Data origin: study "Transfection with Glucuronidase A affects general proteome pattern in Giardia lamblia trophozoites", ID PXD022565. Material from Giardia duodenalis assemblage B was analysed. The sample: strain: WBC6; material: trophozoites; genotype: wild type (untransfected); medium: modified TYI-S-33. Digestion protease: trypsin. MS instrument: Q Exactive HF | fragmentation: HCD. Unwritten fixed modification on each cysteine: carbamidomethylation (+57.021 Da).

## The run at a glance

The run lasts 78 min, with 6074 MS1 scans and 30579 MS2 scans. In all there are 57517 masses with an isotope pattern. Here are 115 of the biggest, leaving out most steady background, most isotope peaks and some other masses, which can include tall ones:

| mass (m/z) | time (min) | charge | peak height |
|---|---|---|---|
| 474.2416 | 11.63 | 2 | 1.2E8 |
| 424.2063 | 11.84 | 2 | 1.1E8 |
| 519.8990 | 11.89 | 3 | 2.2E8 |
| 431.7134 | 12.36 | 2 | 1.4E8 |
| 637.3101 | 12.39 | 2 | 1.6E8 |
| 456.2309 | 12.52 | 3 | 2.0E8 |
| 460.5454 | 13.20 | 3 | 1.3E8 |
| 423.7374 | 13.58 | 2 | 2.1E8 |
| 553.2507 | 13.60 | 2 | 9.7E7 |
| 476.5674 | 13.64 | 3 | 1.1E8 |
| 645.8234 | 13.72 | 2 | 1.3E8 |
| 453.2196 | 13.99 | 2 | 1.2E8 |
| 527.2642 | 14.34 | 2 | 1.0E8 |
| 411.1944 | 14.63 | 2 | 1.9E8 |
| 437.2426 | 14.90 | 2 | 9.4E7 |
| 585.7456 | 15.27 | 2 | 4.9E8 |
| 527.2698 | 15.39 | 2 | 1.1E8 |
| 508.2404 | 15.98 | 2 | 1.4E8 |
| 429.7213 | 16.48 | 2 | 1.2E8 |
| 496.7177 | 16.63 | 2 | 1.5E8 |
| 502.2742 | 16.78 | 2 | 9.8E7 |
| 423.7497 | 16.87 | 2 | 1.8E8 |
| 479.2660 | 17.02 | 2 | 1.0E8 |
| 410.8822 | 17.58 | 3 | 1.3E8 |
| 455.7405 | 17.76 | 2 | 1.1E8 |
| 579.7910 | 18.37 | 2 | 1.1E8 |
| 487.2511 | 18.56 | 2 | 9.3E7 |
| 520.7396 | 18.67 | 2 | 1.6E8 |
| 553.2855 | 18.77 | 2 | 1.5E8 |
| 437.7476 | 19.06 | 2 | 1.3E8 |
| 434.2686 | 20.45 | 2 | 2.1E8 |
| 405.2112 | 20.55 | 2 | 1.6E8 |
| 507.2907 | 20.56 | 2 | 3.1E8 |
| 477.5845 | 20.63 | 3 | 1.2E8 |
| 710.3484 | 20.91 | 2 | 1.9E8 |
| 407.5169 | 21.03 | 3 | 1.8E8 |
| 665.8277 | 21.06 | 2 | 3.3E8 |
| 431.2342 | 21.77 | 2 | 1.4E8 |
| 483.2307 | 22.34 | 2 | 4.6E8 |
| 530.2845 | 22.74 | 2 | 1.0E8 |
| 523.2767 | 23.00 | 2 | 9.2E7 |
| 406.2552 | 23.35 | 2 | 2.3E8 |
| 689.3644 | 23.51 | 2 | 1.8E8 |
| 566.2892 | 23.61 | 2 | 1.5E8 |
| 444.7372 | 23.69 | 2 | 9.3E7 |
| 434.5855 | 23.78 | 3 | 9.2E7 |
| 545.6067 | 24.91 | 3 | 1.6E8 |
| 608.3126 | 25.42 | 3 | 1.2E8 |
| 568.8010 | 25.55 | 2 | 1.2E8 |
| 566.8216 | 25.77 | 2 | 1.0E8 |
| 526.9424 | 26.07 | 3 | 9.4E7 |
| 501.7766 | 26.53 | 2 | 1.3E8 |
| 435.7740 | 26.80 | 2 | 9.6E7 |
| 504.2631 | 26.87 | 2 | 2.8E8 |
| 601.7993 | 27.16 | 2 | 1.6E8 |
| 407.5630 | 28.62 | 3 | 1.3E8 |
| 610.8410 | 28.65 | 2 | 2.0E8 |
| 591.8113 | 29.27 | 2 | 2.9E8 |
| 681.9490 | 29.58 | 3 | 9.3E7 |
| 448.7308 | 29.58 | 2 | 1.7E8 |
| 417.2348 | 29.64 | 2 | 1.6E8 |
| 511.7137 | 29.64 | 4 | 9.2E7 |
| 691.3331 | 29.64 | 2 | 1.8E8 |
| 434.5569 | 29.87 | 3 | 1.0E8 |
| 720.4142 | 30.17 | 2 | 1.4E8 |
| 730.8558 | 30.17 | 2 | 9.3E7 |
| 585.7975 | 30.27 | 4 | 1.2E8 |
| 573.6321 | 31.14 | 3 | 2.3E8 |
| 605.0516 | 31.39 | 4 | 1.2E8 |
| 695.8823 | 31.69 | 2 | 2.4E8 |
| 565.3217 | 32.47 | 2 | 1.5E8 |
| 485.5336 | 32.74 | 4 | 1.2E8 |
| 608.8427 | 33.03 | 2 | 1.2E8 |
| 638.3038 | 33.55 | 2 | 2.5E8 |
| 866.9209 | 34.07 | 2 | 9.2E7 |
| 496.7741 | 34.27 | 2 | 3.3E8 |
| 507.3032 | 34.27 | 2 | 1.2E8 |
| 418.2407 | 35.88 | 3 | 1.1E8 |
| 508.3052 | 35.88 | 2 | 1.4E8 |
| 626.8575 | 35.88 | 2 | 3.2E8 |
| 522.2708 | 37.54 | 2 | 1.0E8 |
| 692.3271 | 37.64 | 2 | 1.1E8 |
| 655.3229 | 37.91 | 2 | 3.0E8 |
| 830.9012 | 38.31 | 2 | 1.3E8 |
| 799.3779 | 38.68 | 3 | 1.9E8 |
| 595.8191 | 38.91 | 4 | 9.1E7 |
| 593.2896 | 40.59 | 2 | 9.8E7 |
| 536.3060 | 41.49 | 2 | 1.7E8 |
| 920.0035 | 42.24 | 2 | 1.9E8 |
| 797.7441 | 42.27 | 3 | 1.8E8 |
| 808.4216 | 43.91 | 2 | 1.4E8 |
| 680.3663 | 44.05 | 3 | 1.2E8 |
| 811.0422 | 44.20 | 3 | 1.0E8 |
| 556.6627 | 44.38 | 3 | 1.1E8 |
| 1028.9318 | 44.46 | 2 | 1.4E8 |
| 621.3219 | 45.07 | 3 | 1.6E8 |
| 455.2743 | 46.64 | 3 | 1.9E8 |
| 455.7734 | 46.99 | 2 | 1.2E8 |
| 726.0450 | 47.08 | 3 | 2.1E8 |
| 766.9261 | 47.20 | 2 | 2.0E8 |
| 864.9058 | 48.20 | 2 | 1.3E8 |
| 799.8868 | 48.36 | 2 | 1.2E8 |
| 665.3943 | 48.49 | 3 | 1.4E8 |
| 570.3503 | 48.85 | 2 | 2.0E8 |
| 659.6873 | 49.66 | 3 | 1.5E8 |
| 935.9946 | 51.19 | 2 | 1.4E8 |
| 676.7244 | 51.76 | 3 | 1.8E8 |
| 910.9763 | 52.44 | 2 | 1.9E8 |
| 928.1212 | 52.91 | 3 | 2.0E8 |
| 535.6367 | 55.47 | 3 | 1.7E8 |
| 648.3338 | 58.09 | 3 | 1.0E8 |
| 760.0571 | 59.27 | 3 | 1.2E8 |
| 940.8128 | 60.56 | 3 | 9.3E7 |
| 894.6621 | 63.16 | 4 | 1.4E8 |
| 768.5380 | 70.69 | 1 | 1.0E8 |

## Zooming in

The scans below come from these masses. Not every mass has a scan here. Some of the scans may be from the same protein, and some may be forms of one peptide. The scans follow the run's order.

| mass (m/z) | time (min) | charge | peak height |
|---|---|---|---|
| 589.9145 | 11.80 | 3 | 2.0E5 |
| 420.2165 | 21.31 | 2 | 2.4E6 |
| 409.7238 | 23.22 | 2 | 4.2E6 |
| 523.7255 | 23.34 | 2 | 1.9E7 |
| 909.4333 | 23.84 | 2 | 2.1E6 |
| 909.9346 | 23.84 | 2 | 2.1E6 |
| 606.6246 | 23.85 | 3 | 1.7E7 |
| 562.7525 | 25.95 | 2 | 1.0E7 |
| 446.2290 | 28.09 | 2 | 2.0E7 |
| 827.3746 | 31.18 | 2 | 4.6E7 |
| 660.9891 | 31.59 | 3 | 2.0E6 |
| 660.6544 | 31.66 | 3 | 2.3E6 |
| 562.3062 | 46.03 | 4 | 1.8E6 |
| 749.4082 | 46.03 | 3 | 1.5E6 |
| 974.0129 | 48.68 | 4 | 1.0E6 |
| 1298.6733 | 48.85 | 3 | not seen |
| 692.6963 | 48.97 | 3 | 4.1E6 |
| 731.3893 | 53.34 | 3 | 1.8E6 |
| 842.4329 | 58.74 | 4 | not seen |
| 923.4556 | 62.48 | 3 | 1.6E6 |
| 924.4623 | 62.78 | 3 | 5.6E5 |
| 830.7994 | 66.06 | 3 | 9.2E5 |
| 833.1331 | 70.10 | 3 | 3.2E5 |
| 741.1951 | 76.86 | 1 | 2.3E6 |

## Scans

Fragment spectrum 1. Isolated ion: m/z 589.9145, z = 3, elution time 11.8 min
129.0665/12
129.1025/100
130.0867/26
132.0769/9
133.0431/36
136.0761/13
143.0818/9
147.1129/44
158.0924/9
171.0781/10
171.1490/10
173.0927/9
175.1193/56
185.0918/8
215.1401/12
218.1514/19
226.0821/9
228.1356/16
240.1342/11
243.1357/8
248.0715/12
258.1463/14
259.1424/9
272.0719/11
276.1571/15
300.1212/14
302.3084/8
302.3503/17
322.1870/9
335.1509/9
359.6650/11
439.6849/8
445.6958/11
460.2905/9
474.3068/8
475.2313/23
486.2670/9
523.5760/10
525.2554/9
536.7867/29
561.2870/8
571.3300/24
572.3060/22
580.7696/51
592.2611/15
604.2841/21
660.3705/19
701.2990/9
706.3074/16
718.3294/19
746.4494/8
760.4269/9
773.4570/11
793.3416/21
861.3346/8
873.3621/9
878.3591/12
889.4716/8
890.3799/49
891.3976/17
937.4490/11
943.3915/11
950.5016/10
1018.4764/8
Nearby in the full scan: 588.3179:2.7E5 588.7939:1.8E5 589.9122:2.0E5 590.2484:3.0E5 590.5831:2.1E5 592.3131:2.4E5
Fragment matches:
| m/z | ion |
|---|---|
| 129.1025 | y1-H2O |
| 130.0867 | y1-NH3 |
| 133.0431 | Imm-C(cam) |
| 147.1129 | y1 |
| 258.1463 | y2-H2O |
| 276.1571 | y2 |
| 359.6650 | b6++ |
| 439.6849 | b7++ |
| 445.6958 | y8++ |
| 475.2313 | b4 |
| 592.2611 | y5 |
| 604.2841 | b5 |
| 701.2990 | b6-NH3 |
| 706.3074 | y6 |
| 718.3294 | b6 |
| 793.3416 | y7 |
| 861.3346 | b7-NH3 |
| 873.3621 | y8-NH3 |
| 878.3591 | b7 |
| 890.3799 | y8 |
Candidates, best first:
  KSCVENCPSNSNDEK - confident, 99%

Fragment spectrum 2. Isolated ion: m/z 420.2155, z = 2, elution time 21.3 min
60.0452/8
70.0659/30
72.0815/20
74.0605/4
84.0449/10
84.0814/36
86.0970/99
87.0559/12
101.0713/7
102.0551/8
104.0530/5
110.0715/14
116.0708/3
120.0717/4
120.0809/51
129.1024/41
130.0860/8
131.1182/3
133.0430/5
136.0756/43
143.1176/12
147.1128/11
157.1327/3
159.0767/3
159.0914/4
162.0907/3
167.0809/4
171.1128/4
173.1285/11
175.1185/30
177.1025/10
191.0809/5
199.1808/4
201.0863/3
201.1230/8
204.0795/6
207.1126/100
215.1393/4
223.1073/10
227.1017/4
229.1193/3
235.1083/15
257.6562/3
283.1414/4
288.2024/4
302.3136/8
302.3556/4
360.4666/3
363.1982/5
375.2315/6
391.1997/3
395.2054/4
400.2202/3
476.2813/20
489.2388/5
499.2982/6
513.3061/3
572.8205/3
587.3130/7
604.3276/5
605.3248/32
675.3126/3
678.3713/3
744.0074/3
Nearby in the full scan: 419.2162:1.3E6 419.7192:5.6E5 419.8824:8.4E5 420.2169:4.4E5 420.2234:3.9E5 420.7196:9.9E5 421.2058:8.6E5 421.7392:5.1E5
Fragment matches:
| m/z | ion |
|---|---|
| 60.0452 | a1 |
| 74.0605 | Imm-T |
| 84.0449 | Imm-E-H2O |
| 86.0970 | Imm-L/I |
| 102.0551 | Imm-E |
| 120.0809 | Imm-F |
| 173.1285 | int SI-CO |
| 175.1185 | y1 |
| 201.1230 | int SI |
| 207.1126 | a2 |
| 235.1083 | b2 |
| 288.2024 | y2 |
| 375.2315 | y3 |
| 476.2813 | y4 |
| 587.3130 | y5-H2O |
| 605.3248 | y5 |
Candidates, best first:
  SFETSIR - confident, 99%

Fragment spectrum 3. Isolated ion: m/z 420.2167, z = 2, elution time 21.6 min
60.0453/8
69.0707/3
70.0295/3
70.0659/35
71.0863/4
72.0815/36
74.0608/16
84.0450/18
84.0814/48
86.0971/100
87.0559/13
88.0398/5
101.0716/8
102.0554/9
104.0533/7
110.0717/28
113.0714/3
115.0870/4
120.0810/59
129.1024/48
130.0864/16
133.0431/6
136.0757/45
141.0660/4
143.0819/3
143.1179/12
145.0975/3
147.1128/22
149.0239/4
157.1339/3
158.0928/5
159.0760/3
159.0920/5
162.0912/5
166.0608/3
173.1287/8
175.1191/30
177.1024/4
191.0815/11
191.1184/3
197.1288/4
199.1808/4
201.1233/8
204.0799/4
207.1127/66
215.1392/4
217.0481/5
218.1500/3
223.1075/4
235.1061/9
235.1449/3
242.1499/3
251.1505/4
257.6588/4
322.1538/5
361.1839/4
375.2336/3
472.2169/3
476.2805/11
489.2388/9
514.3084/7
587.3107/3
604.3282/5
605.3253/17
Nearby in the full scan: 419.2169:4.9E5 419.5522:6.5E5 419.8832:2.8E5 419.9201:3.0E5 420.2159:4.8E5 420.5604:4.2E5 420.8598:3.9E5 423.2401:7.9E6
The same precursor as scan 2 and at about the same time. Shared peaks include scan 2's b2, y1, y3, y4 and y5.
Fragment matches:
| m/z | ion |
|---|---|
| 60.0453 | a1 |
| 74.0608 | Imm-T |
| 84.0450 | Imm-E-H2O |
| 86.0971 | Imm-L/I |
| 102.0554 | Imm-E |
| 120.0810 | Imm-F |
| 158.0928 | y1-NH3 |
| 175.1191 | y1 |
| 207.1127 | a2 |
| 235.1061 | b2 |
| 375.2336 | y3 |
| 476.2805 | y4 |
| 587.3107 | y5-H2O |
| 605.3253 | y5 |
Candidates, best first:
  SFETSIR - probable, 95%

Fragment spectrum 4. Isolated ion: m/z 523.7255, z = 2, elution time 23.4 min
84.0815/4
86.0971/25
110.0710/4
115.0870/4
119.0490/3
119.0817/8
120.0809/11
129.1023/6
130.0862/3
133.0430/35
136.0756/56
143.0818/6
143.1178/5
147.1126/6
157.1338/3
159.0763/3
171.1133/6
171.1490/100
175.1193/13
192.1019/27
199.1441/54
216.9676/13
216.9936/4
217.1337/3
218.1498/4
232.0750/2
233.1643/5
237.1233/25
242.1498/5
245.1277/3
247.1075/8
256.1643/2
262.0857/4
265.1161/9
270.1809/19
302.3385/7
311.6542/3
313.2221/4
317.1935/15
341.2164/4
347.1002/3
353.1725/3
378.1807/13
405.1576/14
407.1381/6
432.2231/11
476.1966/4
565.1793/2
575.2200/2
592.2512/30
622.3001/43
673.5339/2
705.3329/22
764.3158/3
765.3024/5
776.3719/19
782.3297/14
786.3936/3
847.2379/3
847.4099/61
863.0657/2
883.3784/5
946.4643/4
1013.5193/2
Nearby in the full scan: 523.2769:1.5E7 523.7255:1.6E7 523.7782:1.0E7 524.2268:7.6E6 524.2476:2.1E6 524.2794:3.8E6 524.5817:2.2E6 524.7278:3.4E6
Fragment matches:
| m/z | ion |
|---|---|
| 84.0815 | Imm-K-NH3 |
| 120.0809 | Imm-F |
| 129.1023 | y1-H2O |
| 130.0862 | y1-NH3 |
| 133.0430 | Imm-C(cam) |
| 136.0756 | Imm-Y |
| 147.1126 | y1 |
| 218.1498 | y2 |
| 237.1233 | a2 |
| 247.1075 | b2-H2O |
| 265.1161 | b2 |
| 311.6542 | y5++ |
| 378.1807 | y3 |
| 405.1576 | int CPF |
| 407.1381 | b3-H2O |
| 476.1966 | int PFCA |
| 622.3001 | y5 |
| 765.3024 | y6-NH3 |
| 782.3297 | y6 |
| 883.3784 | y7 |
Candidates, best first:
  YTCPFCAK - confident, 99%
Source protein: LSU ribosomal protein L37AE (QR46_1994, A0A132NVC1)
Likely interfering peptide: VVAALCDAAR [z=2] - y1 175.1193, b2 199.1441, b3 270.1809, y3 317.1935, b4 341.2164, y5 592.2512, y6 705.3329, y7 776.3719, y8 847.4099

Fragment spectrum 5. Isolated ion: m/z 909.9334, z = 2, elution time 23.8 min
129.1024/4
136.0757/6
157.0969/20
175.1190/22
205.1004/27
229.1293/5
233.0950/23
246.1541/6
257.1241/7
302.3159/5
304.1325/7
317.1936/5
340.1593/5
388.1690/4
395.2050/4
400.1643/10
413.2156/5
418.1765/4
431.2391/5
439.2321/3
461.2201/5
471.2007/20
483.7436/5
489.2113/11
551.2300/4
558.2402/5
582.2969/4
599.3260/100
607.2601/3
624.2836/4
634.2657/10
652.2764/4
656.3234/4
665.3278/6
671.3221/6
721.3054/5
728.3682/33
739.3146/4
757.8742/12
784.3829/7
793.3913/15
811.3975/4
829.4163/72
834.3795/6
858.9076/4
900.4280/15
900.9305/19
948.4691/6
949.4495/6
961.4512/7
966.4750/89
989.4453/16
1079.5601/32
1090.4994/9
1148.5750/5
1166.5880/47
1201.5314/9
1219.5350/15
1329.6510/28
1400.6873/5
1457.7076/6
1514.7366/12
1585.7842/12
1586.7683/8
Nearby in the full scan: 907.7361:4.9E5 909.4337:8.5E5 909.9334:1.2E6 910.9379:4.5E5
Fragment matches:
| m/z | ion |
|---|---|
| 136.0757 | Imm-Y |
| 175.1190 | y1 |
| 205.1004 | a2 |
| 229.1293 | y2-NH3 |
| 233.0950 | b2 |
| 246.1541 | y2 |
| 257.1241 | int ANA |
| 304.1325 | b3 |
| 317.1936 | y3 |
| 400.1643 | b5-H2O |
| 418.1765 | b5 |
| 431.2391 | y4 |
| 439.2321 | int SLHT |
| 461.2201 | a6 |
| 471.2007 | b6-H2O |
| 483.7436 | y9++ |
| 489.2113 | b6 |
| 582.2969 | y6-NH3 |
| 599.3260 | y6 |
| 624.2836 | a7 |
| 634.2657 | b7-H2O |
| 652.2764 | b7 |
| 656.3234 | y12-H2O++ |
| 665.3278 | y12++ |
| 721.3054 | b8-H2O |
| 728.3682 | y7 |
| 739.3146 | b8 |
| 757.8742 | y15++ |
| 784.3829 | y16-H2O++ |
| 793.3913 | y16++ |
| 811.3975 | y8-H2O |
| 829.4163 | y8 |
| 834.3795 | b9-H2O |
| 858.9076 | y17++ |
| 900.4280 | precursor-H2O++ |
| 900.9305 | precursor-NH3++ |
| 948.4691 | y9-H2O |
| 949.4495 | y9-NH3 |
| 961.4512 | a10 |
| 966.4750 | y9 |
| 989.4453 | b10 |
| 1079.5601 | y10 |
| 1090.4994 | b11 |
| 1148.5750 | y11-H2O |
| 1166.5880 | y11 |
| 1201.5314 | b12-H2O |
| 1219.5350 | b12 |
| 1329.6510 | y12 |
| 1400.6873 | y13 |
| 1457.7076 | y14 |
| 1514.7366 | y15 |
| 1585.7842 | y16 |
Candidates, best first:
  TMAGGAYSLHTEPANAAR selected as M+1 - confident, 99%
Source protein: LSU ribosomal protein L37AE (QR46_1994, A0A132NVC1)

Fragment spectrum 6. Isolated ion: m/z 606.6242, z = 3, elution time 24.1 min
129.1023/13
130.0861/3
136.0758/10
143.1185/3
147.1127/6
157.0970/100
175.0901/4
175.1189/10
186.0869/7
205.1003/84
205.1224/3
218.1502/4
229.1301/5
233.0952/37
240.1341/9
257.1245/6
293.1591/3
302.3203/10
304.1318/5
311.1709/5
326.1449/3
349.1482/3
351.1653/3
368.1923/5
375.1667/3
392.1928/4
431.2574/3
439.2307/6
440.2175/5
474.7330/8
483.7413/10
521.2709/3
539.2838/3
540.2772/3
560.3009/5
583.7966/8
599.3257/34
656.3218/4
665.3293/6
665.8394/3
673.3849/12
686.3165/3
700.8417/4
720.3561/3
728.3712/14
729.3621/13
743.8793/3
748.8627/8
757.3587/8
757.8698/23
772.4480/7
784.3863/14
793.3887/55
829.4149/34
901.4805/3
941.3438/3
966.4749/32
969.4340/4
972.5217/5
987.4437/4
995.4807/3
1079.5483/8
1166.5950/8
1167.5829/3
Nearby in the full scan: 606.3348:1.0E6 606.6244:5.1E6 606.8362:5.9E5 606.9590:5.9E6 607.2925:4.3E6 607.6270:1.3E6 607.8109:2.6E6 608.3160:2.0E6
Fragment matches:
| m/z | ion |
|---|---|
| 136.0758 | Imm-Y |
| 175.1189 | y1 |
| 186.0869 | int AN |
| 205.1003 | a2 |
| 229.1301 | y2-NH3 |
| 233.0952 | b2 |
| 257.1245 | int ANA |
| 304.1318 | b3 |
| 349.1482 | int GGAY |
| 439.2307 | int SLHT |
| 474.7330 | y9-H2O++ |
| 483.7413 | y9++ |
| 540.2772 | y10++ |
| 583.7966 | y11++ |
| 599.3257 | y6 |
| 656.3218 | y12-H2O++ |
| 665.3293 | y12++ |
| 700.8417 | y13++ |
| 720.3561 | y14-H2O++ |
| 728.3712 | y7 |
| 729.3621 | y14++ |
| 748.8627 | y15-H2O++ |
| 757.8698 | y15++ |
| 784.3863 | y16-H2O++ |
| 793.3887 | y16++ |
| 829.4149 | y8 |
| 966.4749 | y9 |
| 1079.5483 | y10 |
| 1166.5950 | y11 |
Candidates, best first:
  TMAGGAYSLHTEPANAAR - confident, 99%
Source protein: LSU ribosomal protein L37AE (QR46_1994, A0A132NVC1)

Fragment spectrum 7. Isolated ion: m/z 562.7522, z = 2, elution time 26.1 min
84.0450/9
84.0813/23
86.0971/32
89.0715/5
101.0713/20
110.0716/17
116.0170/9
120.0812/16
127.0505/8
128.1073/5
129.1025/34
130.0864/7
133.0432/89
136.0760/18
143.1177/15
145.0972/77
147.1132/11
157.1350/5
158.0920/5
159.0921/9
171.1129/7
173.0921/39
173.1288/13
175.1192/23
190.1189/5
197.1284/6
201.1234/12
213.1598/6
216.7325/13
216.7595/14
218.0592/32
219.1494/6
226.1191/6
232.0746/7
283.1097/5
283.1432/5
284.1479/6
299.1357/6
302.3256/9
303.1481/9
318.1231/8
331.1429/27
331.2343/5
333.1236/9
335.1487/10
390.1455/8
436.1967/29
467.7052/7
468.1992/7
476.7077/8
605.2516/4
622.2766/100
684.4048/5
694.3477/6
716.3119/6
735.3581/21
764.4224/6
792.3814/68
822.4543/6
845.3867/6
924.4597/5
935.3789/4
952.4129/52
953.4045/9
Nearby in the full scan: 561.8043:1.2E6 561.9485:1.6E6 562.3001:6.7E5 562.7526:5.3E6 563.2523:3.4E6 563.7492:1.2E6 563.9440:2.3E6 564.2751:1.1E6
Fragment matches:
| m/z | ion |
|---|---|
| 86.0971 | Imm-L/I |
| 133.0432 | Imm-C(cam) |
| 143.1177 | int GI-CO |
| 145.0972 | a2 |
| 158.0920 | y1-NH3 |
| 159.0921 | Imm-W |
| 171.1129 | int GI |
| 173.0921 | b2 |
| 175.1192 | y1 |
| 218.0592 | int CG |
| 232.0746 | int AC |
| 318.1231 | y2-NH3 |
| 331.1429 | int CGI |
| 333.1236 | b3 |
| 335.1487 | y2 |
| 390.1455 | b4 |
| 436.1967 | y3 |
| 467.7052 | y7-H2O++ |
| 468.1992 | y7-NH3++ |
| 476.7077 | y7++ |
| 605.2516 | y4-NH3 |
| 622.2766 | y4 |
| 735.3581 | y5 |
| 792.3814 | y6 |
| 935.3789 | y7-NH3 |
| 952.4129 | y7 |
Candidates, best first:
  TACGIWTCR - confident, 99%
Source protein: LSU ribosomal protein L37AE (QR46_1994, A0A132NVC1)

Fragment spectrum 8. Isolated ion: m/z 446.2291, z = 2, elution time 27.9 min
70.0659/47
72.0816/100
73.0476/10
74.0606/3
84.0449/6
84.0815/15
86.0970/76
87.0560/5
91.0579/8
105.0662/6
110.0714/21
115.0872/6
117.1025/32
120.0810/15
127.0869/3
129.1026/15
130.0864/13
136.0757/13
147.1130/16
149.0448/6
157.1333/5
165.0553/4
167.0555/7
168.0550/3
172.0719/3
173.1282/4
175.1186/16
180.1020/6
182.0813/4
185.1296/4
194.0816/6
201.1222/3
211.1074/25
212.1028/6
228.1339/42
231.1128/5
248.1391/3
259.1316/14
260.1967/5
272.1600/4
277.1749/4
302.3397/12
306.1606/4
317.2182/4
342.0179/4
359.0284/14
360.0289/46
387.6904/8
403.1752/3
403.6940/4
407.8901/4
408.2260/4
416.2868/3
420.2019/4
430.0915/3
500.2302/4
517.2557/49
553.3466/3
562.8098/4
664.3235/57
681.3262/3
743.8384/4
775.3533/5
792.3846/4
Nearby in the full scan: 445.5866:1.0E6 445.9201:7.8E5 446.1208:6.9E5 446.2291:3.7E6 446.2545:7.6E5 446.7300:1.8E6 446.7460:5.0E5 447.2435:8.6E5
Fragment matches:
| m/z | ion |
|---|---|
| 70.0659 | Imm-P |
| 72.0816 | Imm-V |
| 84.0449 | Imm-Q-NH3 |
| 87.0560 | Imm-N |
| 120.0810 | Imm-F |
| 175.1186 | y1 |
| 211.1074 | b2-NH3 |
| 212.1028 | int PN |
| 228.1339 | b2 |
| 259.1316 | y4++ |
| 306.1606 | y2 |
| 403.1752 | y3-NH3 |
| 420.2019 | y3 |
| 500.2302 | y4-NH3 |
| 517.2557 | y4 |
| 664.3235 | y5 |
| 775.3533 | y6-NH3 |
| 792.3846 | y6 |
Candidates, best first:
  VQFPNMR - confident, 99%

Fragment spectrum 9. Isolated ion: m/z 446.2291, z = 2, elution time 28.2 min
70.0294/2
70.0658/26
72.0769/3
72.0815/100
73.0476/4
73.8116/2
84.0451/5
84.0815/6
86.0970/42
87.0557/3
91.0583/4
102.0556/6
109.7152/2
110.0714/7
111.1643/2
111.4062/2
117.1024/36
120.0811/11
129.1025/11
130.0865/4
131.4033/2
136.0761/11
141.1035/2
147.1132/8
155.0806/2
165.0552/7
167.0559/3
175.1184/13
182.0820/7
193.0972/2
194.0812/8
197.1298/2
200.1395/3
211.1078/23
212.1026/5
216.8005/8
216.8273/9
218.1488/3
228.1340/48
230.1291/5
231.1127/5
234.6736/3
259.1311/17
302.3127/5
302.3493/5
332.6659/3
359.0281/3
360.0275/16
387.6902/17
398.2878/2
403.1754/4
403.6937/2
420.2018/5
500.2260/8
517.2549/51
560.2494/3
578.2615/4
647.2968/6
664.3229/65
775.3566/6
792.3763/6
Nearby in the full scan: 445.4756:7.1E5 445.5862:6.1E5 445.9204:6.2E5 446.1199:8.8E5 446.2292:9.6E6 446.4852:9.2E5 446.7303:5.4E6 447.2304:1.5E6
The same precursor as scan 8 and at about the same time. Recurring here: that scan's b2, y1, y3, y4, y4++, y5 and y6.
Fragment matches:
| m/z | ion |
|---|---|
| 70.0658 | Imm-P |
| 72.0815 | Imm-V |
| 84.0451 | Imm-Q-NH3 |
| 87.0557 | Imm-N |
| 120.0811 | Imm-F |
| 175.1184 | y1 |
| 200.1395 | a2 |
| 211.1078 | b2-NH3 |
| 212.1026 | int PN |
| 228.1340 | b2 |
| 259.1311 | y4++ |
| 332.6659 | y5++ |
| 403.1754 | y3-NH3 |
| 420.2018 | y3 |
| 500.2260 | y4-NH3 |
| 517.2549 | y4 |
| 647.2968 | y5-NH3 |
| 664.3229 | y5 |
| 775.3566 | y6-NH3 |
| 792.3763 | y6 |
Candidates, best first:
  VQFPNMR - confident, 99%

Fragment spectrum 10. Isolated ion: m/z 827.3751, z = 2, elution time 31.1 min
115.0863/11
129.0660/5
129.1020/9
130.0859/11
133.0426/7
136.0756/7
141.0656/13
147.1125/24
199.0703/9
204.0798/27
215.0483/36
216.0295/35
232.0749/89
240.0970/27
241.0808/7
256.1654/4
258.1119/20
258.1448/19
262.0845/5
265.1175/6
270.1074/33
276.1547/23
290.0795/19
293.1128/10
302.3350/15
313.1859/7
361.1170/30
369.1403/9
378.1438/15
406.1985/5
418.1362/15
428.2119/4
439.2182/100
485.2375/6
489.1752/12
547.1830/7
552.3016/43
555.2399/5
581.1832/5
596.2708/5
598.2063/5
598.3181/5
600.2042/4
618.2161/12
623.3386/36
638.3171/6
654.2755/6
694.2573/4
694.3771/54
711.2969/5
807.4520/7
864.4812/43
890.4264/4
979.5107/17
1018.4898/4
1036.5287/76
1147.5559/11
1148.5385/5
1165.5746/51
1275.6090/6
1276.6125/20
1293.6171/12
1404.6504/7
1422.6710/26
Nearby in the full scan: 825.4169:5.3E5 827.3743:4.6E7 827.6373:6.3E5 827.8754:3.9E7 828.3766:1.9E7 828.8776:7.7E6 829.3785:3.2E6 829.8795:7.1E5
Fragment matches:
| m/z | ion |
|---|---|
| 129.1020 | y1-H2O |
| 130.0859 | y1-NH3 |
| 133.0426 | Imm-C(cam) |
| 136.0756 | Imm-Y |
| 147.1125 | y1 |
| 204.0798 | a2 |
| 232.0749 | b2 |
| 256.1654 | int LAA |
| 258.1448 | y2-H2O |
| 262.0845 | int CE-CO |
| 265.1175 | int YE-CO |
| 276.1547 | y2 |
| 290.0795 | int CE |
| 293.1128 | int YE |
| 313.1859 | int GLAA |
| 361.1170 | b3 |
| 406.1985 | int IYE |
| 418.1362 | int CEQ |
| 439.2182 | y3 |
| 489.1752 | b4 |
| 547.1830 | int CEQE |
| 552.3016 | y4 |
| 600.2042 | b5-H2O |
| 618.2161 | b5 |
| 623.3386 | y5 |
| 638.3171 | y12-H2O++ |
| 694.3771 | y6 |
| 807.4520 | y7 |
| 864.4812 | y8 |
| 979.5107 | y9 |
| 1036.5287 | y10 |
| 1147.5559 | y11-H2O |
| 1148.5385 | y11-NH3 |
| 1165.5746 | y11 |
| 1275.6090 | y12-H2O |
| 1276.6125 | y12-NH3 |
| 1404.6504 | y13-H2O |
| 1422.6710 | y13 |
Candidates, best first:
  ACEQEGDGLAAIYEK - possible, 50%
  ACEQEGDGIAAIYEK - possible, 50%
These differ only by I and L, which have the same mass.

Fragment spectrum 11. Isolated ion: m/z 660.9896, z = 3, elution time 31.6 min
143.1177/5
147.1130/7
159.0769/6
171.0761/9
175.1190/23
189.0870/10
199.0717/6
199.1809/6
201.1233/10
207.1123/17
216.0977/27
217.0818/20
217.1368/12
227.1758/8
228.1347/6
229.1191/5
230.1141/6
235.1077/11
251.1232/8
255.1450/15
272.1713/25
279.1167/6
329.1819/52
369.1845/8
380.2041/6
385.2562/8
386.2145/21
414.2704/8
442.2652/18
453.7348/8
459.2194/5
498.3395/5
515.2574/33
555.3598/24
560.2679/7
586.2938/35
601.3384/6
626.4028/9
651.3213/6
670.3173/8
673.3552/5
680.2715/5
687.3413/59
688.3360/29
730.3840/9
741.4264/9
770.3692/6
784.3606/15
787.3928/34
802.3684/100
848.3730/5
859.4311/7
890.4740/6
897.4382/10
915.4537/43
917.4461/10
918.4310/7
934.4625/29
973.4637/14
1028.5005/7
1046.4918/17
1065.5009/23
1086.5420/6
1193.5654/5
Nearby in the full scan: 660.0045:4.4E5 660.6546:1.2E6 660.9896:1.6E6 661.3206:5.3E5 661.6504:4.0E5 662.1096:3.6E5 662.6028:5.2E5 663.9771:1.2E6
Fragment matches:
| m/z | ion |
|---|---|
| 175.1190 | y1 |
| 189.0870 | a2 |
| 199.0717 | b2-H2O |
| 201.1233 | int ID-CO |
| 216.0977 | int TN |
| 217.0818 | b2 |
| 228.1347 | int QV |
| 229.1191 | int ID |
| 251.1232 | int FM-CO |
| 255.1450 | y2-NH3 |
| 272.1713 | y2 |
| 279.1167 | int FM |
| 369.1845 | y3-NH3 |
| 386.2145 | y3 |
| 459.2194 | b8-NH3++ |
| 515.2574 | y4 |
| 560.2679 | b5 |
| 586.2938 | y5 |
| 670.3173 | b6-H2O |
| 687.3413 | y6 |
| 770.3692 | b7-NH3 |
| 784.3606 | y7-H2O |
| 787.3928 | b7 |
| 802.3684 | y7 |
| 897.4382 | y8-H2O |
| 915.4537 | y8 |
| 934.4625 | b8 |
| 1046.4918 | y9 |
| 1065.5009 | b9 |
| 1193.5654 | y10 |
Candidates, best first:
  TDTNKQVFMIDTAENPR selected as M+1 - confident, 99%

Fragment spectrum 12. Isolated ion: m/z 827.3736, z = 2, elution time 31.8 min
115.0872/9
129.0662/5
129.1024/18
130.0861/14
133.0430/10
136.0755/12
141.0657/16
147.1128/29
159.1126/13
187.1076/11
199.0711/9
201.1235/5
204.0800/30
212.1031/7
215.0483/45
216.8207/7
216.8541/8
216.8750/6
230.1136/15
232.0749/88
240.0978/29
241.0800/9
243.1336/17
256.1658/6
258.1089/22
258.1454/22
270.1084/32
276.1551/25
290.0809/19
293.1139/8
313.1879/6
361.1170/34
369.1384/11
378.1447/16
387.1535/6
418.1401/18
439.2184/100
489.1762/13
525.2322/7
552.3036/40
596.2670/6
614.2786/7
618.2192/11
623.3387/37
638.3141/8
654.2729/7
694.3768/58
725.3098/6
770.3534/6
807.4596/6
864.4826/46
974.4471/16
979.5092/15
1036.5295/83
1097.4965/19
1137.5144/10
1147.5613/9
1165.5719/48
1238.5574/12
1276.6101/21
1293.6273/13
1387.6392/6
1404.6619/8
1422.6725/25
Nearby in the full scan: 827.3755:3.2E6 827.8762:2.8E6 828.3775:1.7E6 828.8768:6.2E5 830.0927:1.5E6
Fragment matches:
| m/z | ion |
|---|---|
| 129.1024 | y1-H2O |
| 130.0861 | y1-NH3 |
| 133.0430 | Imm-C(cam) |
| 136.0755 | Imm-Y |
| 147.1128 | y1 |
| 204.0800 | a2 |
| 230.1136 | int EQ-CO |
| 232.0749 | b2 |
| 240.0978 | int EQ-H2O |
| 256.1658 | int LAA |
| 258.1089 | int EQ |
| 258.1454 | y2-H2O |
| 276.1551 | y2 |
| 290.0809 | int CE |
| 293.1139 | int YE |
| 313.1879 | int GLAA |
| 361.1170 | b3 |
| 369.1384 | int EQE-H2O |
| 387.1535 | int EQE |
| 418.1401 | int CEQ |
| 439.2184 | y3 |
| 489.1762 | b4 |
| 552.3036 | y4 |
| 618.2192 | b5 |
| 623.3387 | y5 |
| 638.3141 | y12-H2O++ |
| 694.3768 | y6 |
| 807.4596 | y7 |
| 864.4826 | y8 |
| 979.5092 | y9 |
| 1036.5295 | y10 |
| 1147.5613 | y11-H2O |
| 1165.5719 | y11 |
| 1276.6101 | y12-NH3 |
| 1293.6273 | y12 |
| 1404.6619 | y13-H2O |
| 1422.6725 | y13 |
Candidates, best first:
  ACEQEGDGLAAIYEK - possible, 50%
  ACEQEGDGIAAIYEK - possible, 50%
These differ only by I and L, which have the same mass.

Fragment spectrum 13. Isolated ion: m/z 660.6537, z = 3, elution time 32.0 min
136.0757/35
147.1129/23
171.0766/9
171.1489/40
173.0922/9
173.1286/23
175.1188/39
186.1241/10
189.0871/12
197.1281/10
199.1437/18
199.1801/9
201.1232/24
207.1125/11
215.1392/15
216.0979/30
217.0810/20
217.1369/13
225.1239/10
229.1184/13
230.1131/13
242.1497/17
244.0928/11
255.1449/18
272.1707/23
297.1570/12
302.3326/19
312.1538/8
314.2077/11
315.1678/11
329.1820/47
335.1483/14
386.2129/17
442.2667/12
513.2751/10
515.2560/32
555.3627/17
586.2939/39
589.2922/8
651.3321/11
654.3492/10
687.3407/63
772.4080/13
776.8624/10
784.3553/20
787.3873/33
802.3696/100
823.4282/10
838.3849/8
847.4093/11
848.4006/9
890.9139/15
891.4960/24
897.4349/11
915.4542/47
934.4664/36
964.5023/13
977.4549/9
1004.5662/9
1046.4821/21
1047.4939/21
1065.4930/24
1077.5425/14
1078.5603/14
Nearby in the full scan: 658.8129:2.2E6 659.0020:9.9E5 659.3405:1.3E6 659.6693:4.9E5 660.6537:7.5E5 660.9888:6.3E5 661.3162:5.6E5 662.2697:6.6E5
Fragment matches:
| m/z | ion |
|---|---|
| 173.0922 | int TA |
| 175.1188 | y1 |
| 189.0871 | a2 |
| 201.1232 | int ID-CO |
| 216.0979 | int TN |
| 217.0810 | b2 |
| 229.1184 | int ID |
| 244.0928 | int EN |
| 255.1449 | y2-NH3 |
| 272.1707 | y2 |
| 386.2129 | y3 |
| 515.2560 | y4 |
| 586.2939 | y5 |
| 687.3407 | y6 |
| 784.3553 | y7-H2O |
| 787.3873 | b7 |
| 802.3696 | y7 |
| 897.4349 | y8-H2O |
| 915.4542 | y8 |
| 934.4664 | b8 |
| 1046.4821 | y9 |
| 1047.4939 | b9-H2O |
| 1065.4930 | b9 |
Candidates, best first:
  TDTNKQVFMIDTAENPR - confident, 99%

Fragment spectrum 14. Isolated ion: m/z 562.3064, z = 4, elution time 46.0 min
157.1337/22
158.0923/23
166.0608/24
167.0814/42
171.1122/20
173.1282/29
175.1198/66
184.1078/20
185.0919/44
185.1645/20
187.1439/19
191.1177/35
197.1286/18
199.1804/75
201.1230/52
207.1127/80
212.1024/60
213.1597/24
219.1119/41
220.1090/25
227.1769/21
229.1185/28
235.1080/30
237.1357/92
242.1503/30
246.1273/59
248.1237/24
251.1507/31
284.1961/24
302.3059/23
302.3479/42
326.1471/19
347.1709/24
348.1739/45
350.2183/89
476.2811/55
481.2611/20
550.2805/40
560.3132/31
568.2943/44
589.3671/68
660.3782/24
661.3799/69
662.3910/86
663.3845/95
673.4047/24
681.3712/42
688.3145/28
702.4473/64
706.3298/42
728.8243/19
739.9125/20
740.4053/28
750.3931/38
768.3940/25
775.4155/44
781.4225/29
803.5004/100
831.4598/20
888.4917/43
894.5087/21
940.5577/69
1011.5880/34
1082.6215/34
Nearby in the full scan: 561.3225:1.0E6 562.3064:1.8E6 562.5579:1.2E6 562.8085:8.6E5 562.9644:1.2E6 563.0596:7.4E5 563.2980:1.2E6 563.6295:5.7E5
Fragment matches:
| m/z | ion |
|---|---|
| 158.0923 | y1-NH3 |
| 175.1198 | y1 |
| 237.1357 | b2 |
| 326.1471 | int PNN |
| 350.2183 | b3 |
| 476.2811 | y4 |
| 481.2611 | b4 |
| 550.2805 | b5-H2O |
| 560.3132 | y16+++ |
| 568.2943 | b5 |
| 589.3671 | y5 |
| 681.3712 | b6 |
| 702.4473 | y6 |
| 739.9125 | y14++ |
| 750.3931 | b7-H2O |
| 768.3940 | b7 |
| 803.5004 | y7 |
| 831.4598 | y16-NH3++ |
| 940.5577 | y8 |
| 1011.5880 | y9 |
| 1082.6215 | y10 |
Candidates, best first:
  VHLMSLSPNNAAAHTLLSLTR - confident, 99%

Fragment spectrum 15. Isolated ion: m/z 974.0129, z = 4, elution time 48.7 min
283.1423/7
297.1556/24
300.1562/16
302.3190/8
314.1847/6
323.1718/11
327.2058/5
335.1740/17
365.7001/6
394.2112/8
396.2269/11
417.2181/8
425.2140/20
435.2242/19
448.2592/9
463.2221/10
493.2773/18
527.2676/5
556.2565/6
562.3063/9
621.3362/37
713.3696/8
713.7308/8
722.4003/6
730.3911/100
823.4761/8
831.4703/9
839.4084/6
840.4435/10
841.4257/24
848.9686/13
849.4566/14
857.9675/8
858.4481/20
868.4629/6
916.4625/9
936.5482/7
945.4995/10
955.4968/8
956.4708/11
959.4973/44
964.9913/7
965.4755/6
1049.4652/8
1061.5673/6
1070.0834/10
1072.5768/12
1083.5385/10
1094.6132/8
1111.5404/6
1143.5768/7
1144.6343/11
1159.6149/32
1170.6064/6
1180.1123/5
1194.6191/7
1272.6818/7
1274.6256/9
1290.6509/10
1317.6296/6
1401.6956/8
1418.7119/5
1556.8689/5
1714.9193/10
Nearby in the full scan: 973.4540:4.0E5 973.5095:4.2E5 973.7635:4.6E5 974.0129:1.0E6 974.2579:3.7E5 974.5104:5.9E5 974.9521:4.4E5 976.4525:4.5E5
Fragment matches:
| m/z | ion |
|---|---|
| 283.1423 | int PAN |
| 297.1556 | int PQA |
| 300.1562 | b3 |
| 323.1718 | int PPQ |
| 335.1740 | y3 |
| 365.7001 | y7++ |
| 394.2112 | int PPQA |
| 396.2269 | int PQAV |
| 425.2140 | int PAQQ |
| 435.2242 | a4 |
| 448.2592 | y4 |
| 463.2221 | b4 |
| 493.2773 | int PPQAV |
| 527.2676 | int PANLM |
| 556.2565 | int PAQQM |
| 562.3063 | y5 |
| 621.3362 | int PPQAVQ |
| 713.3696 | y7-NH3 |
| 730.3911 | y7 |
| 841.4257 | y8-NH3 |
| 858.4481 | y8 |
| 955.4968 | b9 |
| 959.4973 | y9 |
| 1072.5768 | y10 |
| 1083.5385 | b10 |
| 1159.6149 | y11 |
| 1290.6509 | y12 |
| 1401.6956 | y13-NH3 |
| 1418.7119 | y13 |
| 1714.9193 | y32++ |
Candidates, best first:
  ELGYPPQAVQPINKQELIGTPAQQMSLTQPANLMGK selected as M+2 - probable, 85%

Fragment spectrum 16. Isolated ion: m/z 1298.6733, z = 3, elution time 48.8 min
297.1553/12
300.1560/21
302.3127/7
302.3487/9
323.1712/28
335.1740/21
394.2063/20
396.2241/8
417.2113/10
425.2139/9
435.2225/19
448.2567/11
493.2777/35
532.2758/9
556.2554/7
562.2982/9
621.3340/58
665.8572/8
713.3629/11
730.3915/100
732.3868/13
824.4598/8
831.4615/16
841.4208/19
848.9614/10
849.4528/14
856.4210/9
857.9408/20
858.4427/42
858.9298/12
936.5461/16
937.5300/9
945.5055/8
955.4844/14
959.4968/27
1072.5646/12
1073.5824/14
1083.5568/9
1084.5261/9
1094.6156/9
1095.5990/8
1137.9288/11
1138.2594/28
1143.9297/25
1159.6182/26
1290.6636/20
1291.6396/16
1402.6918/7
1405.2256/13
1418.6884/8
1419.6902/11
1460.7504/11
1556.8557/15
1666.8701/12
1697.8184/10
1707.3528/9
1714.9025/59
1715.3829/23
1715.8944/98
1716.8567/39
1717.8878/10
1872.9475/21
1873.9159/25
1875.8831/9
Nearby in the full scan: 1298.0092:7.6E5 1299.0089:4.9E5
Fragment matches:
| m/z | ion |
|---|---|
| 297.1553 | int PQA |
| 300.1560 | b3 |
| 323.1712 | int PPQ |
| 335.1740 | y3 |
| 394.2063 | int PPQA |
| 396.2241 | int PQAV |
| 425.2139 | int PAQQ |
| 448.2567 | y4 |
| 493.2777 | int PPQAV |
| 556.2554 | int PAQQM |
| 562.2982 | y5 |
| 621.3340 | int PPQAVQ |
| 713.3629 | y7-NH3 |
| 730.3915 | y7 |
| 841.4208 | y8-NH3 |
| 856.4210 | b8 |
| 857.9408 | y16++ |
| 858.4427 | y8 |
| 955.4844 | b9 |
| 959.4968 | y9 |
| 1072.5646 | y10 |
| 1083.5568 | b10 |
| 1159.6182 | y11 |
| 1290.6636 | y12 |
| 1291.6396 | y24-NH3++ |
| 1405.2256 | y26++ |
| 1418.6884 | y13 |
| 1419.6902 | y13 isotope |
| 1460.7504 | y27-NH3++ |
| 1666.8701 | y31++ |
| 1697.8184 | y16-NH3 |
| 1715.3829 | y32++ |
| 1715.8944 | y32++ isotope |
| 1872.9475 | y18 |
Candidates, best first:
  ELGYPPQAVQPIN(+0.98)KQELIGTPAQQMSLTQPANLMGK selected as M+2 - possible, 45%
  ELGYPPQAVQPINKQELIGTPAQQ(+0.98)MSLTQPANLMGK selected as M+2 - unlikely, 20%
  ELGYPPQAVQPINKQ(+0.98)ELIGTPAQQMSLTQPANLMGK selected as M+2 - unlikely, 15%
  ELGYPPQAVQPINKQELIGTPAQ(+0.98)QMSLTQPANLMGK selected as M+2 - unlikely, 5%

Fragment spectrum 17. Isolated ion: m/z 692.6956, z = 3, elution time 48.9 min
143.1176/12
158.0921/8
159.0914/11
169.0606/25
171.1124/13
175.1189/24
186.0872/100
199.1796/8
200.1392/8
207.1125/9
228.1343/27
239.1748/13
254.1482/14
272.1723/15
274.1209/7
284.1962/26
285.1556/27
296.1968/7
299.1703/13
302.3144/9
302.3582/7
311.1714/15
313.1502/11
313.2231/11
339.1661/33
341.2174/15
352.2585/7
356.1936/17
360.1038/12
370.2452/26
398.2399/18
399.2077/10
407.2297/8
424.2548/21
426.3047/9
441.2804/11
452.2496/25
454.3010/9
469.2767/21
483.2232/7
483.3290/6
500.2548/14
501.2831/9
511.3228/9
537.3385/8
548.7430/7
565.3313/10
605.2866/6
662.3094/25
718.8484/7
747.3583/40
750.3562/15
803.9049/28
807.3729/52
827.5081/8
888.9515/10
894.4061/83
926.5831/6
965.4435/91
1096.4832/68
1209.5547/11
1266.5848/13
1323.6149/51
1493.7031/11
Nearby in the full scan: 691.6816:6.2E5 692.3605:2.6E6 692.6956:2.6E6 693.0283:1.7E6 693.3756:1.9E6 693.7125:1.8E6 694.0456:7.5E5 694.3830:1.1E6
Fragment matches:
| m/z | ion |
|---|---|
| 143.1176 | int LG-CO |
| 158.0921 | a2 |
| 169.0606 | b2-NH3 |
| 171.1124 | int LG |
| 175.1189 | y1 |
| 186.0872 | b2 |
| 200.1392 | int NL-CO |
| 228.1343 | int NL |
| 284.1962 | int LGL |
| 285.1556 | int NLG |
| 299.1703 | b3 |
| 339.1661 | b4-NH3 |
| 341.2174 | int GLIG |
| 356.1936 | b4 |
| 398.2399 | int NLGL |
| 399.2077 | y3 |
| 441.2804 | a5 |
| 452.2496 | b5-NH3 |
| 469.2767 | b5 |
| 483.2232 | y9++ |
| 500.2548 | y4 |
| 548.7430 | y10++ |
| 565.3313 | b6-NH3 |
| 605.2866 | y11++ |
| 662.3094 | y13++ |
| 718.8484 | y14++ |
| 747.3583 | y15++ |
| 750.3562 | y6 |
| 803.9049 | y16++ |
| 807.3729 | y7 |
| 888.9515 | y18++ |
| 894.4061 | y8 |
| 965.4435 | y9 |
| 1096.4832 | y10 |
| 1209.5547 | y11 |
| 1266.5848 | y12 |
| 1323.6149 | y13 |
| 1493.7031 | y15 |
Candidates, best first:
  ANLGLIGIGGLMASGSYTSHR selected as M+1 - confident, 99%

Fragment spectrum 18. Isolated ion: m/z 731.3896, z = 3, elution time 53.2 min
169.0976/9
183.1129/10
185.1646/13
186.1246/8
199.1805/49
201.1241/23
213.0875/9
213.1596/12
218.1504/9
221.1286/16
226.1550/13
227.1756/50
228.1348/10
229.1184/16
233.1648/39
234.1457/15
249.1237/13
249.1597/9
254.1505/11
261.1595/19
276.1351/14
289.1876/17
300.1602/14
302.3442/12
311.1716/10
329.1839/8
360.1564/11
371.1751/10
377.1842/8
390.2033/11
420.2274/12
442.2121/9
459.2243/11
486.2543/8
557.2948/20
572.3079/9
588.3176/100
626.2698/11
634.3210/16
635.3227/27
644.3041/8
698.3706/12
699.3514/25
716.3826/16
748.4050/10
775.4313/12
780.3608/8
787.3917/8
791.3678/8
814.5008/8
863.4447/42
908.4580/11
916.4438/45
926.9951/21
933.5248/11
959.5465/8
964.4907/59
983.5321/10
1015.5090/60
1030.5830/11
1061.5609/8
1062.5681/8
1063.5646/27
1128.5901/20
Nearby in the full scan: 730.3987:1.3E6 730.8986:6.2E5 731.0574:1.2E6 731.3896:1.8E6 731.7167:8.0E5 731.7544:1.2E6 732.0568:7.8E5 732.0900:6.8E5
Fragment matches:
| m/z | ion |
|---|---|
| 169.0976 | int AP |
| 185.1646 | int VL-CO |
| 201.1241 | a2 |
| 213.1596 | int VL |
| 218.1504 | y2 |
| 221.1286 | int TF-CO |
| 229.1184 | b2 |
| 249.1237 | int TF |
| 276.1351 | int FQ |
| 289.1876 | y3 |
| 311.1716 | int EKA-H2O |
| 329.1839 | int EKA |
| 360.1564 | int PFD |
| 371.1751 | int PAMA |
| 377.1842 | int TFQ |
| 420.2274 | y4 |
| 442.2121 | int PAMAA |
| 459.2243 | int PFDV |
| 486.2543 | b4 |
| 557.2948 | b5 |
| 572.3079 | int PFDVL |
| 588.3176 | y6 |
| 699.3514 | y7-NH3 |
| 716.3826 | y7 |
| 863.4447 | y8 |
| 916.4438 | b8 |
| 964.4907 | y9 |
| 1015.5090 | b9 |
| 1063.5646 | y10 |
| 1128.5901 | b10 |
Candidates, best first:
  IDEKAPFDVLVTFQPAMAAK selected as M+1 - confident, 99%

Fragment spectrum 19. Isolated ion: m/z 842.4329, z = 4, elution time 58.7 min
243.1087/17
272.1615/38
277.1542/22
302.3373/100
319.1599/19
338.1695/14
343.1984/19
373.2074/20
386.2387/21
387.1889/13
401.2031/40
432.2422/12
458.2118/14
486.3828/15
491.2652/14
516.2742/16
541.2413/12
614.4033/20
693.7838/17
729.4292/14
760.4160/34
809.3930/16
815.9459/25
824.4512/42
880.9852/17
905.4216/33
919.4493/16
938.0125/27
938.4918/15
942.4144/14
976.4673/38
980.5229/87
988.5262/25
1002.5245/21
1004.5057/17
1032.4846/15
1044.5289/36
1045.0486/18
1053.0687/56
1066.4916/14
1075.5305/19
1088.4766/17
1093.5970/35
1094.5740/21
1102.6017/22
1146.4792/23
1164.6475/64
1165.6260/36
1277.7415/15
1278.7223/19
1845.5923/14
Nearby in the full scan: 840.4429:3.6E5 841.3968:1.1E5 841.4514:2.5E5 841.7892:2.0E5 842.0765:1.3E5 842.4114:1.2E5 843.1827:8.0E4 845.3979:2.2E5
Fragment matches:
| m/z | ion |
|---|---|
| 243.1087 | int QN |
| 272.1615 | b3 |
| 373.2074 | a4 |
| 401.2031 | b4 |
| 614.4033 | y6 |
| 729.4292 | y7 |
| 760.4160 | y14++ |
| 815.9459 | y15-NH3++ |
| 824.4512 | y15++ |
| 880.9852 | y16++ |
| 938.0125 | y17++ |
| 980.5229 | y9 |
| 988.5262 | y18++ |
| 1044.5289 | y19-NH3++ |
| 1053.0687 | y19++ |
| 1093.5970 | y10 |
| 1102.6017 | y20++ |
| 1164.6475 | y11 |
| 1277.7415 | y12 |
Candidates, best first:
  SLAEMGETLNNVETNLQNQIAIHNDAIAALR selected as M+3 - likely, 65%
  SLAEMGDTLNNIETNLQNQIAIHNDAIAALR selected as M+3 - unlikely, 30%
The fragments do not clearly separate these candidates.

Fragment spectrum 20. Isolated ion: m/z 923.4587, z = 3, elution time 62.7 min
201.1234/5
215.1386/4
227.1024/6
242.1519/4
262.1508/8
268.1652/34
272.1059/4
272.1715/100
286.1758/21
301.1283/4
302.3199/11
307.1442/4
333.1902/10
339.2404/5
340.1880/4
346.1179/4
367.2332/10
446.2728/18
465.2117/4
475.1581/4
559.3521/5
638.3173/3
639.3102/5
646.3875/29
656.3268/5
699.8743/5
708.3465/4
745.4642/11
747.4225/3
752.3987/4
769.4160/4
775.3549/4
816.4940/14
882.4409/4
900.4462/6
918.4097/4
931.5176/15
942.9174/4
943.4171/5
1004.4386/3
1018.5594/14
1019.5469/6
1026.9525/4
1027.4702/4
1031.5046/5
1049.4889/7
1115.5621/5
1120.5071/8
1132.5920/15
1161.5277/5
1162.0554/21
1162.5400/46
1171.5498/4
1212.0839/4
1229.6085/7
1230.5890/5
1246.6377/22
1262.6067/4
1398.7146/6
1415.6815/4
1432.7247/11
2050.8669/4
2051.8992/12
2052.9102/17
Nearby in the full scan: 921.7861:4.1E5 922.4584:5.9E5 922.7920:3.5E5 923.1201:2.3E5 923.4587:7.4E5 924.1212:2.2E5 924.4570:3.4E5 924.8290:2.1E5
Fragment matches:
| m/z | ion |
|---|---|
| 262.1508 | y2 |
| 268.1652 | int TAL-H2O |
| 286.1758 | int TAL |
| 333.1902 | y3 |
| 446.2728 | y4 |
| 559.3521 | y5 |
| 638.3173 | b7-H2O |
| 639.3102 | b7-NH3 |
| 646.3875 | y6 |
| 656.3268 | b7 |
| 708.3465 | y13-NH3++ |
| 745.4642 | y7 |
| 752.3987 | b8-NH3 |
| 769.4160 | b8 |
| 816.4940 | y8 |
| 882.4409 | b9-H2O |
| 900.4462 | b9 |
| 931.5176 | y9 |
| 1018.5594 | y10 |
| 1031.5046 | b10 |
| 1115.5621 | y11-NH3 |
| 1132.5920 | y11 |
| 1171.5498 | b12-H2O |
| 1229.6085 | y12-NH3 |
| 1246.6377 | y12 |
| 1415.6815 | y13-NH3 |
| 1432.7247 | y13 |
Candidates, best first:
  LANGQTALMMASFWNNSDAVSILASR - confident, 99%

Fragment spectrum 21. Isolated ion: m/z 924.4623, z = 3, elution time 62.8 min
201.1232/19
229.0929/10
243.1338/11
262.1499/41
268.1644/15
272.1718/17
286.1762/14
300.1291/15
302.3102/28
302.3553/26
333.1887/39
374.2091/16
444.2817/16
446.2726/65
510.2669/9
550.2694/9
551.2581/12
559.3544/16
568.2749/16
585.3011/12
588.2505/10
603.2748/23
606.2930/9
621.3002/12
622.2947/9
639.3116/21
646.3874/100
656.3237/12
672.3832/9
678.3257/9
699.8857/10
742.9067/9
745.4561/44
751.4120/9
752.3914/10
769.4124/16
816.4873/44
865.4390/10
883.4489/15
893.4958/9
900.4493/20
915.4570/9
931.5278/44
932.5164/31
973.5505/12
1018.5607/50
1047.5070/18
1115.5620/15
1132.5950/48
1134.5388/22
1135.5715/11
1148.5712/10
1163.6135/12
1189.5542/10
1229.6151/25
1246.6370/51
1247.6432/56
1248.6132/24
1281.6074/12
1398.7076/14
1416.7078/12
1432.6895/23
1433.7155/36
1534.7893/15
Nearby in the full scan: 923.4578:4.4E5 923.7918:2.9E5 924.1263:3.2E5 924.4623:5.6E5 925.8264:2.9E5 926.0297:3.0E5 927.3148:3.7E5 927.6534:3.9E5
Fragment matches:
| m/z | ion |
|---|---|
| 201.1232 | int SI |
| 229.0929 | int NN |
| 262.1499 | y2 |
| 268.1644 | int TAL-H2O |
| 286.1762 | int TAL |
| 300.1291 | int NGQ |
| 333.1887 | y3 |
| 446.2726 | y4 |
| 559.3544 | y5 |
| 568.2749 | b6-NH3 |
| 585.3011 | b6 |
| 639.3116 | b7-NH3 |
| 646.3874 | y6 |
| 656.3237 | b7 |
| 745.4561 | y7 |
| 751.4120 | b8-H2O |
| 752.3914 | b8-NH3 |
| 769.4124 | b8 |
| 816.4873 | y8 |
| 883.4489 | b9-NH3 |
| 900.4493 | b9 |
| 931.5278 | y9 |
| 1018.5607 | y10 |
| 1115.5620 | y11-NH3 |
| 1132.5950 | y11 |
| 1134.5388 | y21-NH3++ |
| 1189.5542 | b12 |
| 1229.6151 | y12-NH3 |
| 1246.6370 | y12 |
| 1247.6432 | y12 isotope |
| 1432.6895 | y13 |
Candidates, best first:
  LANGQTALMMASFWNNSDAVSILASR selected as M+3 - confident, 99%

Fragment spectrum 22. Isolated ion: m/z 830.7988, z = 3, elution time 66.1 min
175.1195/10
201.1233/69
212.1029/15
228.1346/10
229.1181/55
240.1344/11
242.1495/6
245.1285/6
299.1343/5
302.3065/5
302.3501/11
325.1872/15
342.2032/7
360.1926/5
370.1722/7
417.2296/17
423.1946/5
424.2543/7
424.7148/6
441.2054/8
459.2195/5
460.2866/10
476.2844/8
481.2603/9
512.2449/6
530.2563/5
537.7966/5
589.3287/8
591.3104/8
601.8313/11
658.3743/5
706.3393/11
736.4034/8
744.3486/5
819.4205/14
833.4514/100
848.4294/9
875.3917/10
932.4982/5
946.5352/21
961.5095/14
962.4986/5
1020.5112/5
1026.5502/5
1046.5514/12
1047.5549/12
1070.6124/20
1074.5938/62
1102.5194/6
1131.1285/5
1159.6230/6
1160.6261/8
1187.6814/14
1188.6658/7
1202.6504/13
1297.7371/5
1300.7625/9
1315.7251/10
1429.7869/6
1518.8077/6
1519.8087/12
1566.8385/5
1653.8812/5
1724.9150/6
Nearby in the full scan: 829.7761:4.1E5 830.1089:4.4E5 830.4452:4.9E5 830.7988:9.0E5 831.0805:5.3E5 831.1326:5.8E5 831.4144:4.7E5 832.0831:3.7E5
Fragment matches:
| m/z | ion |
|---|---|
| 175.1195 | y1 |
| 201.1233 | a2 |
| 212.1029 | int PN |
| 228.1346 | int NL |
| 229.1181 | b2 |
| 242.1495 | int LQ |
| 245.1285 | int PF |
| 325.1872 | int LPN |
| 342.2032 | b3 |
| 360.1926 | y6-NH3++ |
| 417.2296 | y7++ |
| 424.2543 | int PNLV |
| 460.2866 | y4 |
| 537.7966 | y9++ |
| 589.3287 | y5 |
| 736.4034 | y6 |
| 833.4514 | y7 |
| 946.5352 | y8 |
| 1074.5938 | y9 |
| 1131.1285 | y20++ |
| 1187.6814 | y10 |
| 1300.7625 | y11 |
| 1429.7869 | y12 |
| 1566.8385 | y13 |
| 1653.8812 | y14 |
| 1724.9150 | y15 |
Candidates, best first:
  DILPNLVASHELLQLPFEALTR selected as M+1 - confident, 98%

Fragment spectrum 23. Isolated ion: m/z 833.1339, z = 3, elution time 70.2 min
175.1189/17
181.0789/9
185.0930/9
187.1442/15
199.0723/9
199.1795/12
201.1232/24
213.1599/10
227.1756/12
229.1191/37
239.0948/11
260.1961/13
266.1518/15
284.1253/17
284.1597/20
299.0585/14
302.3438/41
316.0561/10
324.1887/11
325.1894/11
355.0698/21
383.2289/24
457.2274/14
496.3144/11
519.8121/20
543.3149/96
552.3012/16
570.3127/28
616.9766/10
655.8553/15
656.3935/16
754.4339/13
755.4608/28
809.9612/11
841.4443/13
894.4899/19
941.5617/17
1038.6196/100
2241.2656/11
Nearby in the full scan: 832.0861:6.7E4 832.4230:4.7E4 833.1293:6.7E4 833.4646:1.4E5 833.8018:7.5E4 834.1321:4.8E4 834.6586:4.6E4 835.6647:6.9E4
Fragment matches:
| m/z | ion |
|---|---|
| 185.0930 | int PS |
| 199.1795 | int IL-CO |
| 201.1232 | a2 |
| 213.1599 | int VI |
| 227.1756 | int IL |
| 229.1191 | b2 |
| 260.1961 | y2 |
| 266.1518 | int PSV-H2O |
| 284.1253 | int PAD |
| 284.1597 | int PSV |
| 324.1887 | b3-H2O |
| 383.2289 | int PSVV |
| 457.2274 | b4 |
| 496.3144 | int PSVVI |
| 519.8121 | y10++ |
| 543.3149 | y5 |
| 552.3012 | b5-H2O |
| 570.3127 | b5 |
| 656.3935 | y6 |
| 754.4339 | b7 |
| 755.4608 | y7 |
| 894.4899 | b9-H2O |
| 941.5617 | y9 |
| 1038.6196 | y10 |
Candidates, best first:
  EVIDILASAAESFLPSVVIPADLK - probable, 90%

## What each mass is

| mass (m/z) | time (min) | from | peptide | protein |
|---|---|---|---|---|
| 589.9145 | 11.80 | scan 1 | KSCVENCPSNSNDEK | - |
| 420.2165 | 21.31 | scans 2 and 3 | SFETSIR | - |
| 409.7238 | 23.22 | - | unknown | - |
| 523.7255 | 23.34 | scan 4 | YTCPFCAK | LSU ribosomal protein L37AE (A0A132NVC1) |
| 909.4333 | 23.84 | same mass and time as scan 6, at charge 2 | TMAGGAYSLHTEPANAAR | LSU ribosomal protein L37AE (A0A132NVC1) |
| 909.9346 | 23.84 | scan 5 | TMAGGAYSLHTEPANAAR selected as M+1 | LSU ribosomal protein L37AE (A0A132NVC1) |
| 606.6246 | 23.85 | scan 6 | TMAGGAYSLHTEPANAAR | LSU ribosomal protein L37AE (A0A132NVC1) |
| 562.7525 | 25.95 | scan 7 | TACGIWTCR | LSU ribosomal protein L37AE (A0A132NVC1) |
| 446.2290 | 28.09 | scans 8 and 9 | VQFPNMR | - |
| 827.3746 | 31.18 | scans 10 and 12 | ACEQEGDGLAAIYEK (I or L uncertain) | - |
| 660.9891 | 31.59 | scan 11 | TDTNKQVFMIDTAENPR selected as M+1 | - |
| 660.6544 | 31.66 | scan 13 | TDTNKQVFMIDTAENPR | - |
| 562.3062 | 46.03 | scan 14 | VHLMSLSPNNAAAHTLLSLTR | - |
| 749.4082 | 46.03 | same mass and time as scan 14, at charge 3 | VHLMSLSPNNAAAHTLLSLTR | - |
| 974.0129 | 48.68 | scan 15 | ELGYPPQAVQPINKQELIGTPAQQMSLTQPANLMGK selected as M+2 | - |
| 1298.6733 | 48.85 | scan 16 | ELGYPPQAVQPIN(+0.98)KQELIGTPAQQMSLTQPANLMGK selected as M+2 (uncertain) | - |
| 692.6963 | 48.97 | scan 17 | ANLGLIGIGGLMASGSYTSHR selected as M+1 | - |
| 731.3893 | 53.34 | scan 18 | IDEKAPFDVLVTFQPAMAAK selected as M+1 | - |
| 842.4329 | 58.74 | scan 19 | SLAEMGETLNNVETNLQNQIAIHNDAIAALR selected as M+3 (uncertain) | - |
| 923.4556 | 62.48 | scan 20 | LANGQTALMMASFWNNSDAVSILASR | - |
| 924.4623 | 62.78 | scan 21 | LANGQTALMMASFWNNSDAVSILASR selected as M+3 | - |
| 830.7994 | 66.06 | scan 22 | DILPNLVASHELLQLPFEALTR selected as M+1 | - |
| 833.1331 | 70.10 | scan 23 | EVIDILASAAESFLPSVVIPADLK | - |
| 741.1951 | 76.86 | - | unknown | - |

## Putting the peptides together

- Scans 4, 5, 6 and 7: 3 peptides of LSU ribosomal protein L37AE (QR46_1994, A0A132NVC1). These scans cover residues 37-44, 50-58 and 63-80 of its 94 residues.